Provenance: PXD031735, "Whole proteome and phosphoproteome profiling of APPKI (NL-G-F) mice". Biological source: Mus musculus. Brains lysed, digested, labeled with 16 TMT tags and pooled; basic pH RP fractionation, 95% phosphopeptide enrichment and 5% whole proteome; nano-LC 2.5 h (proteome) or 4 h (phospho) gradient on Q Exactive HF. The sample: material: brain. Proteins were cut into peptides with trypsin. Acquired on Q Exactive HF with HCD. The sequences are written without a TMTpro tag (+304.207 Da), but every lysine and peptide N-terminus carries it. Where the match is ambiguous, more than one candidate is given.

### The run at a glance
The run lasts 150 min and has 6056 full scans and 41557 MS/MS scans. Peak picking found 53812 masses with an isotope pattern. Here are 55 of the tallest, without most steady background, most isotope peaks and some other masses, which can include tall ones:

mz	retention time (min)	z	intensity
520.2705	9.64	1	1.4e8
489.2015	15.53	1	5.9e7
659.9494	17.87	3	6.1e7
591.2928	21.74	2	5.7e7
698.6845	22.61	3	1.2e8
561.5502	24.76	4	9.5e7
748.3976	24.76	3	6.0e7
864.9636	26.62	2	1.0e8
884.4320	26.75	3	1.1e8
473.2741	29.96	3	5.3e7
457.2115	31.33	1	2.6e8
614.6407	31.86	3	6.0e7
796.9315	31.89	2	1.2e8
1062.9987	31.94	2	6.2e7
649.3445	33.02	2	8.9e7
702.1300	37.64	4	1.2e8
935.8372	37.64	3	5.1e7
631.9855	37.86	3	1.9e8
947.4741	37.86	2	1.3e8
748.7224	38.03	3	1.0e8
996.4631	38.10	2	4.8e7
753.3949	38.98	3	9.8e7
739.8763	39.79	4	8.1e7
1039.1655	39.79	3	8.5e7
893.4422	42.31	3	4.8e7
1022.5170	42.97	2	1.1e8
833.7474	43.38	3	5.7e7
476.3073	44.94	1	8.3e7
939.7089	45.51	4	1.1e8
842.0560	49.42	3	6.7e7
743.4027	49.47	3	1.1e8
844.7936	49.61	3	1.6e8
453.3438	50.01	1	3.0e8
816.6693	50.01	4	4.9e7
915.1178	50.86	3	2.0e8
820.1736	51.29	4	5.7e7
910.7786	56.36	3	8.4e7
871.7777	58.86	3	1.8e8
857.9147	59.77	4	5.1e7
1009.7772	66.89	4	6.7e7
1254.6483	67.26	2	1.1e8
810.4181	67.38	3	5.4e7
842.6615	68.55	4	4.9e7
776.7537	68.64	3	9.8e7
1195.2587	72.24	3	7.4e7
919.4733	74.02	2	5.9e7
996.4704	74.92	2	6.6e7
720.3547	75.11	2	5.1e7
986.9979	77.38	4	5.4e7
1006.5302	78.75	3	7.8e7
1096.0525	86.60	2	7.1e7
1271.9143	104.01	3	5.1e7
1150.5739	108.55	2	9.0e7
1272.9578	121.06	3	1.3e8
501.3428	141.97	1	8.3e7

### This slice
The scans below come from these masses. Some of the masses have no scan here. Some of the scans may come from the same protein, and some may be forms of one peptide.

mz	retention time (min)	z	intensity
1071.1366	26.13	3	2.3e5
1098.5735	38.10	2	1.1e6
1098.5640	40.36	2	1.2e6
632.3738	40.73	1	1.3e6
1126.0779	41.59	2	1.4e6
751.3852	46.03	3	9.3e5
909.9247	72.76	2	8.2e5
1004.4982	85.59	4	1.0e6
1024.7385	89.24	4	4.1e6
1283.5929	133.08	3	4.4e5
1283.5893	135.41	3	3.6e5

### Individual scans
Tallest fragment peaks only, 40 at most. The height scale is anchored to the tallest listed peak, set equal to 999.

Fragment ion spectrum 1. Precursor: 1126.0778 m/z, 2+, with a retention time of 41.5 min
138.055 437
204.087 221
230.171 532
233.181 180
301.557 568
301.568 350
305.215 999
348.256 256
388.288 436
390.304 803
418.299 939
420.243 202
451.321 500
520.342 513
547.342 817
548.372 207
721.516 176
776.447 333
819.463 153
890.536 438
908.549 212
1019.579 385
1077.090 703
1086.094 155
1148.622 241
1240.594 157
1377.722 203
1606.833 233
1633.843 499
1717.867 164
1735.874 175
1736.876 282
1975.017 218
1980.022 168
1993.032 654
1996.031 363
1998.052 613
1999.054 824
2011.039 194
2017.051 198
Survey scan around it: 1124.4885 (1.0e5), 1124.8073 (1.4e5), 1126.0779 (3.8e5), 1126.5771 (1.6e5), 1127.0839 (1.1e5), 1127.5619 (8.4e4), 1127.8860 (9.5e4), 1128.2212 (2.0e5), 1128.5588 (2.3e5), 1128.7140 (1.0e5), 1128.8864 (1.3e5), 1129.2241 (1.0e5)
Proposed peptide: IETQTQEEVRDS[Phospho]K, firm
Peak assignments: 305.215 (tag ion), 390.304 (a1), 418.299 (b1), 451.321 (y1), 520.342 (y2-H3PO4), 547.342 (b2), 776.447 (b4), 890.536 (y5-H3PO4), 1019.579 (y6-H3PO4), 1077.090 (precursor-H3PO4 2+), 1148.622 (y7-H3PO4), 1377.722 (y9-H3PO4), 1606.833 (y11-H3PO4), 1633.843 (b11), 1735.874 (y12-H3PO4), 1736.876 (y12-H3PO4 M+1)

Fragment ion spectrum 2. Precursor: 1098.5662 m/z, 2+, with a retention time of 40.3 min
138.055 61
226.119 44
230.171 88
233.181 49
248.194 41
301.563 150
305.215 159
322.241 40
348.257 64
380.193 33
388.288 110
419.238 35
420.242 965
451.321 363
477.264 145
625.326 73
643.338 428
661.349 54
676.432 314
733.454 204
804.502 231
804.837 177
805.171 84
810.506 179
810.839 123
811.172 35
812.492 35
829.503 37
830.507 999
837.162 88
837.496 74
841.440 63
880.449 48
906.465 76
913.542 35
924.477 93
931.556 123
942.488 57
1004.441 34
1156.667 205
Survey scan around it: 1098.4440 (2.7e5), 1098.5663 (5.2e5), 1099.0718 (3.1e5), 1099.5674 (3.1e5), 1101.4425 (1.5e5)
Proposed peptide: N[Deamidated]GPS[Phospho]PTTPQTPGPQK, fair
Peak assignments: 226.119 (internal-PQ), 305.215 (tag ion), 380.193 (internal-PGPQ), 420.242 (b1), 451.321 (y1), 477.264 (b2), 643.338 (b4-H3PO4), 676.432 (y3), 733.454 (y4), 830.507 (y5), 841.440 (b6-H3PO4), 913.542 (y6-H2O), 931.556 (y6), 942.488 (b7-H3PO4), 1156.667 (y8)

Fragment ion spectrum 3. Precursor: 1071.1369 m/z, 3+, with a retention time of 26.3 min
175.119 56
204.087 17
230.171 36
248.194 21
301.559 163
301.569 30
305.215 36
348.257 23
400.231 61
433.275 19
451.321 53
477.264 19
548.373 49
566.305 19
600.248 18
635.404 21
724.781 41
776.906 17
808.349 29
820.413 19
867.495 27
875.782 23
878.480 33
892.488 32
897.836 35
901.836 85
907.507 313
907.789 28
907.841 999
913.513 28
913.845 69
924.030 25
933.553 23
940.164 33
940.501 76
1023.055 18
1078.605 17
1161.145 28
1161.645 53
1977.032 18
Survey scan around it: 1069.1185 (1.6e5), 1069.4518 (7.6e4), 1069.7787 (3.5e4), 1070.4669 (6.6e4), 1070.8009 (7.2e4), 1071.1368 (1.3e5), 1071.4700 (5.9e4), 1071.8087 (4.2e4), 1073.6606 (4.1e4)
Proposed peptide: no peptide assigned

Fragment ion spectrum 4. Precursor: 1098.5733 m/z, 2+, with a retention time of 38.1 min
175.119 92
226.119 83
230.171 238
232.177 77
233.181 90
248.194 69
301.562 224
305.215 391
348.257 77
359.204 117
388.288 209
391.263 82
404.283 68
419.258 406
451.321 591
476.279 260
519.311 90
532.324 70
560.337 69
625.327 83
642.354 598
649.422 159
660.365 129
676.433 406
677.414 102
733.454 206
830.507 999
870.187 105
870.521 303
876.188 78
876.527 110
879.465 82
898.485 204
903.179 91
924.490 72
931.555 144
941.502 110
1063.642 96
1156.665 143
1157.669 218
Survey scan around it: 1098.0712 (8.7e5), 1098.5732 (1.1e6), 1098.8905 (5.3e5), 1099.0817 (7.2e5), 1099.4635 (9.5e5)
Proposed peptide: NGPSPTT[Phospho]PQTPGPQK via the M+1 peak, fair / NGPSPT[Phospho]TPQTPGPQK via the M+1 peak, speculative / NGPS[Phospho]PTTPQTPGPQK via the M+1 peak, speculative
Peak assignments for the first candidate: 226.119 (internal-PQ), 305.215 (tag ion), 391.263 (a1), 419.258 (b1), 451.321 (y1), 476.279 (b2), 642.354 (b4-H2O), 660.365 (b4), 676.433 (y3), 733.454 (y4), 830.507 (y5), 931.555 (y6), 941.502 (b7-H3PO4), 1156.665 (y8), 1157.669 (y8 M+1)

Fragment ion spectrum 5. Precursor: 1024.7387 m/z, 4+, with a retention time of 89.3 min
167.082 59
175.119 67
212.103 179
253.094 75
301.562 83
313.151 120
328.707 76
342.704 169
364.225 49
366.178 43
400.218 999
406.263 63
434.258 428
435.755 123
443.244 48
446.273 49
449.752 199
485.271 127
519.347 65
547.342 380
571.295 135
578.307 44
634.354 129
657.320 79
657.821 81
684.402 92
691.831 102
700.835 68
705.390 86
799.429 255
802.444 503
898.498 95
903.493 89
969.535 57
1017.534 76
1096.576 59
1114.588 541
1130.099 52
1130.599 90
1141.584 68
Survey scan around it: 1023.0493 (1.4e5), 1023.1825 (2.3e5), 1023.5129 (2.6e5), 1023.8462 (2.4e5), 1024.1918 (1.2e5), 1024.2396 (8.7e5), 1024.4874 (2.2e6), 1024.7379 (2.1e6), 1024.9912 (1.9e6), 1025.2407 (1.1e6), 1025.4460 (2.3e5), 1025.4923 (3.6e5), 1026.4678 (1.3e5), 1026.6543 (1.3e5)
Proposed peptide: EIHDVAGDGDSLGS[Phospho]PGPTRS[Phospho]PSLGNVPNTPASTISAR via the M+2 peak, tentative / EIHDVAGDGDSLGS[Phospho]PGPTRSPS[Phospho]LGNVPNTPASTISAR via the M+2 peak, speculative / EIHDVAGDGDSLGS[Phospho]PGPT[Phospho]RSPSLGNVPNTPASTISAR via the M+2 peak, speculative / EIHDVAGDGDS[Phospho]LGSPGPTRS[Phospho]PSLGNVPNTPASTISAR via the M+2 peak, speculative
Peak assignments for the first candidate: 175.119 (y1), 212.103 (internal-PN), 253.094 (internal-HD), 313.151 (internal-PNT), 342.704 (b3 2+), 366.178 (internal-IHD), 400.218 (b4 2+), 406.263 (a1), 434.258 (b1), 443.244 (y9-H2O 2+), 446.273 (y4), 449.752 (b5 2+), 485.271 (b6 2+), 519.347 (a2), 547.342 (b2), 571.295 (b8 2+), 634.354 (y6), 657.320 (b10 2+), 657.821 (b10 2+ M+1), 684.402 (b3), 691.831 (b11-H2O 2+), 700.835 (b11 2+), 705.390 (y7), 799.429 (b4), 802.444 (y8), 898.498 (b5), 903.493 (y9), 969.535 (b6), 1017.534 (y10), 1096.576 (y11-H2O), 1114.588 (y11), 1130.099 (y23-H3PO4 2+), 1130.599 (y23-H3PO4 2+ M+1), 1141.584 (b8)

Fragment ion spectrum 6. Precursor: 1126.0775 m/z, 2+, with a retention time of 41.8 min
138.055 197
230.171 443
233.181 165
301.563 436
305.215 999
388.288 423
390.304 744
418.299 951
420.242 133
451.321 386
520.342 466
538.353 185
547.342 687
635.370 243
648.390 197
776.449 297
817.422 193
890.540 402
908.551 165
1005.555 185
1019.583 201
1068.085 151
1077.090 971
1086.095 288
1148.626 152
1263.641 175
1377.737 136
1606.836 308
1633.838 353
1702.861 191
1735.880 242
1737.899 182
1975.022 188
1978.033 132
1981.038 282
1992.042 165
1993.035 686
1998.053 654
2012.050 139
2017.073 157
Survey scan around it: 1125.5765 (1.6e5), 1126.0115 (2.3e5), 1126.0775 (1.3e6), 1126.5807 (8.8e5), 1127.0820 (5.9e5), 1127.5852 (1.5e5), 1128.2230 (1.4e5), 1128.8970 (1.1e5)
Same precursor as scan 1 and at about the same time. The peaks in common include that scan's b1, b2, b4, b11 and y1.
Proposed peptide: IETQTQEEVRDS[Phospho]K, firm
Peak assignments: 305.215 (tag ion), 390.304 (a1), 418.299 (b1), 451.321 (y1), 520.342 (y2-H3PO4), 547.342 (b2), 635.370 (y3-H3PO4), 648.390 (b3), 776.449 (b4), 817.422 (b11 2+), 890.540 (y5-H3PO4), 1005.555 (b6), 1019.583 (y6-H3PO4), 1077.090 (precursor-H3PO4 2+), 1148.626 (y7-H3PO4), 1263.641 (b8), 1377.737 (y9-H3PO4), 1606.836 (y11-H3PO4), 1633.838 (b11), 1702.861 (b12-H3PO4), 1735.880 (y12-H3PO4)

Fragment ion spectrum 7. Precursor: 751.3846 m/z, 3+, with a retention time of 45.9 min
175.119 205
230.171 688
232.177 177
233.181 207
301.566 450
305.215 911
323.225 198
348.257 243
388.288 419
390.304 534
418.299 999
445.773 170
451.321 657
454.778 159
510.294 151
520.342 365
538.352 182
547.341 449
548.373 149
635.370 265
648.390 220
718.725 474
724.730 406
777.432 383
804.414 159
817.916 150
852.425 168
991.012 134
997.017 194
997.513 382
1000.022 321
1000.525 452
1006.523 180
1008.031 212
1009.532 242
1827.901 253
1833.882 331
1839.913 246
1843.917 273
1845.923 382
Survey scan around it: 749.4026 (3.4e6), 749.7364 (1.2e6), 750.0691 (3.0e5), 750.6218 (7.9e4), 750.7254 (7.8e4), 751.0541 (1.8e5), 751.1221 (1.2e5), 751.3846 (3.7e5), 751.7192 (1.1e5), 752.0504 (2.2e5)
Proposed peptide: IETQTQEEVRDS[Phospho]K via the M+1 peak, tentative
Peak assignments: 305.215 (tag ion), 390.304 (a1), 418.299 (b1), 445.773 (y5-H3PO4 2+), 451.321 (y1), 510.294 (y6-H3PO4 2+), 520.342 (y2-H3PO4), 547.341 (b2), 635.370 (y3-H3PO4), 648.390 (b3)

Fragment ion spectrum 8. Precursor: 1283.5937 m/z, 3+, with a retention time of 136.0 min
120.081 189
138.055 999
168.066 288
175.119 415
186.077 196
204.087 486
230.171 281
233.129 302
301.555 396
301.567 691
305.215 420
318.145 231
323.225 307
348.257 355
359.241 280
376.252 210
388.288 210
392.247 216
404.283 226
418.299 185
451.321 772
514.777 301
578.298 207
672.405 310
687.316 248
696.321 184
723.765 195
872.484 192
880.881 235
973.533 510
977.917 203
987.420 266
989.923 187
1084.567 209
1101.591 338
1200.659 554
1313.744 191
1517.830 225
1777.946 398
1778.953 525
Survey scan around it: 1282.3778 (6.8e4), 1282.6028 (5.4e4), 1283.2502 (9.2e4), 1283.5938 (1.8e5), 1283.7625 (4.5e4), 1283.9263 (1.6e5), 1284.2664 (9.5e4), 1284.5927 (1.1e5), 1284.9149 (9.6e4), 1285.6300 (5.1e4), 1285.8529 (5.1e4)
Proposed peptide: SQGPRDT[Phospho]DDDEEEPDPYGFIVQTAEIAEIAR via the M+1 peak, good / S[Phospho]QGPRDTDDDEEEPDPYGFIVQTAEIAEIAR via the M+1 peak, speculative
Peak assignments for the first candidate: 120.081 (imm. F), 175.119 (y1), 305.215 (tag ion), 318.145 (internal-PYG), 359.241 (y3), 392.247 (b1), 514.777 (b7-H3PO4 2+), 578.298 (internal-PYGFI), 672.405 (y6), 687.316 (b10-H3PO4 2+), 872.484 (y8), 880.881 (b13-H3PO4 2+), 973.533 (y9), 1084.567 (y10-NH3), 1101.591 (y10), 1200.659 (y11), 1313.744 (y12), 1517.830 (y14), 1777.946 (y16), 1778.953 (y16 M+1)

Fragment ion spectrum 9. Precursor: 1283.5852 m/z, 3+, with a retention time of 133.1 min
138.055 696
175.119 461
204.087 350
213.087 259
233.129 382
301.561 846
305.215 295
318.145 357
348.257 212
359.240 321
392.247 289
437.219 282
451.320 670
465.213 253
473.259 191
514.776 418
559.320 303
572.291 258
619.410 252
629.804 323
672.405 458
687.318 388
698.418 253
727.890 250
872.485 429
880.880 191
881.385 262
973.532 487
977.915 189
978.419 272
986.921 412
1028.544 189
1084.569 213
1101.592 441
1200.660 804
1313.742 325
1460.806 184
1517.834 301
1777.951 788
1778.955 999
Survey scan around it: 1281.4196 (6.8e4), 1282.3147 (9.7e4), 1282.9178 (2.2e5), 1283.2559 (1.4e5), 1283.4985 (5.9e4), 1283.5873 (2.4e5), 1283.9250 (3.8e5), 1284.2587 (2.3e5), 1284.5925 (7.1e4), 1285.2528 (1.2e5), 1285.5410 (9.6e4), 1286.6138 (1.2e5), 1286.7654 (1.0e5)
Proposed peptide: SQGPRDT[Phospho]DDDEEEPDPYGFIVQTAEIAEIAR via the M+1 peak, firm
Peak assignments: 175.119 (y1), 213.087 (internal-PD), 305.215 (tag ion), 318.145 (internal-PYG), 359.240 (y3), 392.247 (b1), 465.213 (internal-PYGF), 473.259 (b6 2+), 514.776 (b7-H3PO4 2+), 559.320 (y5), 572.291 (b8-H3PO4 2+), 629.804 (b9-H3PO4 2+), 672.405 (y6), 687.318 (b10-H3PO4 2+), 872.485 (y8), 880.880 (b13-H3PO4 2+), 881.385 (b13-H3PO4 2+ M+1), 973.532 (y9), 986.921 (b15-H3PO4 2+), 1028.544 (b7-H3PO4), 1084.569 (y10-NH3), 1101.592 (y10), 1200.660 (y11), 1313.742 (y12), 1460.806 (y13), 1517.834 (y14), 1777.951 (y16), 1778.955 (y16 M+1)

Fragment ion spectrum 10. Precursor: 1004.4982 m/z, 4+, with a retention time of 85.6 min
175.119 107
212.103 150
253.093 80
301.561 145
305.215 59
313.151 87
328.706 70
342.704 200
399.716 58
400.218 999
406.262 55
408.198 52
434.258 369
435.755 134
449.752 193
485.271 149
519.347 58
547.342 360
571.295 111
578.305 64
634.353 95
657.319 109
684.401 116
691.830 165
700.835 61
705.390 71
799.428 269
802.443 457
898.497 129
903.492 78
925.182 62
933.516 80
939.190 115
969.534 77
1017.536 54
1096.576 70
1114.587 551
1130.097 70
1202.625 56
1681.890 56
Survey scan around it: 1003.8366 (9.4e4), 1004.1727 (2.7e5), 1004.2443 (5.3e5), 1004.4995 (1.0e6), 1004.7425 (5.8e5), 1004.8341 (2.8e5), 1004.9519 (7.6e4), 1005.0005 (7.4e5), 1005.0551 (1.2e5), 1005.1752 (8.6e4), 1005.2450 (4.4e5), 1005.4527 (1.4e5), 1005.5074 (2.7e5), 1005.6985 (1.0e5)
Proposed peptide: EIHDVAGDGDSLGSPGPTRS[Phospho]PSLGNVPNTPASTISAR via the M+1 peak, tentative / EIHDVAGDGDSLGS[Phospho]PGPTRSPSLGNVPNTPASTISAR via the M+1 peak, speculative / EIHDVAGDGDSLGSPGPT[Phospho]RSPSLGNVPNTPASTISAR via the M+1 peak, speculative / EIHDVAGDGDS[Phospho]LGSPGPTRSPSLGNVPNTPASTISAR via the M+1 peak, speculative
Peak assignments for the first candidate: 175.119 (y1), 212.103 (internal-PN), 253.093 (internal-HD), 305.215 (tag ion), 313.151 (internal-PNT), 342.704 (b3 2+), 400.218 (b4 2+), 406.262 (a1), 434.258 (b1), 449.752 (b5 2+), 485.271 (b6 2+), 519.347 (a2), 547.342 (b2), 571.295 (b8 2+), 634.353 (y6), 657.319 (b10 2+), 684.401 (b3), 691.830 (b11-H2O 2+), 700.835 (b11 2+), 705.390 (y7), 799.428 (b4), 802.443 (y8), 898.497 (b5), 903.492 (y9), 969.534 (b6), 1017.536 (y10), 1096.576 (y11-H2O), 1114.587 (y11), 1130.097 (y23-H3PO4 2+), 1681.890 (y17)

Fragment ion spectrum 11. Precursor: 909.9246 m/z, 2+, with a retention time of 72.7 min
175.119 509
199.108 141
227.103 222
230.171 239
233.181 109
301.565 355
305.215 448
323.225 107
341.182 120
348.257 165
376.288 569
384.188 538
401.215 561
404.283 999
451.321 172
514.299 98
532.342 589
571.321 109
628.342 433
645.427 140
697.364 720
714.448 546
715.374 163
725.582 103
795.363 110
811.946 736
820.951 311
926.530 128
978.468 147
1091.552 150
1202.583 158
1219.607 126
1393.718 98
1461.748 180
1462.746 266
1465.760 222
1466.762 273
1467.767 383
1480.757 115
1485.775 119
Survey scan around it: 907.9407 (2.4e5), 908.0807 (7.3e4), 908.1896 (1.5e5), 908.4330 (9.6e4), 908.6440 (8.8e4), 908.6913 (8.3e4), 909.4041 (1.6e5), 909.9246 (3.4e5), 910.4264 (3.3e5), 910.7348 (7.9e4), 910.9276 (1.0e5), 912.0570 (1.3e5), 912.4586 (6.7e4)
Proposed peptide: VQIS[Phospho]PDS[Phospho]GGLPER, firm
Peak assignments: 175.119 (y1), 199.108 (internal-PE-CO), 227.103 (internal-PE), 305.215 (tag ion), 376.288 (a1), 384.188 (y3-NH3), 401.215 (y3), 404.283 (b1), 514.299 (y4), 532.342 (b2), 571.321 (y5), 628.342 (y6), 645.427 (b3), 697.364 (y7-H3PO4), 714.448 (b4-H3PO4), 926.530 (b6-H3PO4)

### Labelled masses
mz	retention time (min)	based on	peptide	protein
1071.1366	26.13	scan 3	unknown	-
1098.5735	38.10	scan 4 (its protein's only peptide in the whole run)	NGPSPTT[Phospho]PQTPGPQK via the M+1 peak (site uncertain)	Cep170b (rests on one peptide)
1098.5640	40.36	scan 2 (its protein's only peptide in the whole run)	N[Deamidated]GPS[Phospho]PTTPQTPGPQK (uncertain)	Cep170b, if the peptide is right (rests on one peptide)
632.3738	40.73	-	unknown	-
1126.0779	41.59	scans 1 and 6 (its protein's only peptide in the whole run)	IETQTQEEVRDS[Phospho]K	Scg2 (rests on one peptide)
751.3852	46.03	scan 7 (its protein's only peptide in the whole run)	IETQTQEEVRDS[Phospho]K via the M+1 peak (uncertain)	Scg2, if the peptide is right (rests on one peptide)
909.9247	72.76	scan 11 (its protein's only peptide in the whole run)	VQIS[Phospho]PDS[Phospho]GGLPER	Khsrp (rests on one peptide)
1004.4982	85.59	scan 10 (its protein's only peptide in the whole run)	EIHDVAGDGDSLGSPGPTRS[Phospho]PSLGNVPNTPASTISAR via the M+1 peak (site uncertain)	Cep170b (rests on one peptide)
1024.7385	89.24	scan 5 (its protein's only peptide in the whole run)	EIHDVAGDGDSLGS[Phospho]PGPTRS[Phospho]PSLGNVPNTPASTISAR via the M+2 peak (site uncertain)	Cep170b (rests on one peptide)
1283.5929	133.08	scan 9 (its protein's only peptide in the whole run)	SQGPRDT[Phospho]DDDEEEPDPYGFIVQTAEIAEIAR via the M+1 peak	Cep170b (rests on one peptide)
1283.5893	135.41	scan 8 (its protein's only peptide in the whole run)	SQGPRDT[Phospho]DDDEEEPDPYGFIVQTAEIAEIAR via the M+1 peak (site uncertain)	Cep170b (rests on one peptide)

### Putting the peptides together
- Scans 4, 5, 8, 9 and 10: 3 peptides of Centrosomal protein of 170 kDa protein B (Cep170b, Q80U49). These scans cover residues 962-976, 1283-1313 and 1328-1364 of its 1574 residues. Scan 2 may belong here too.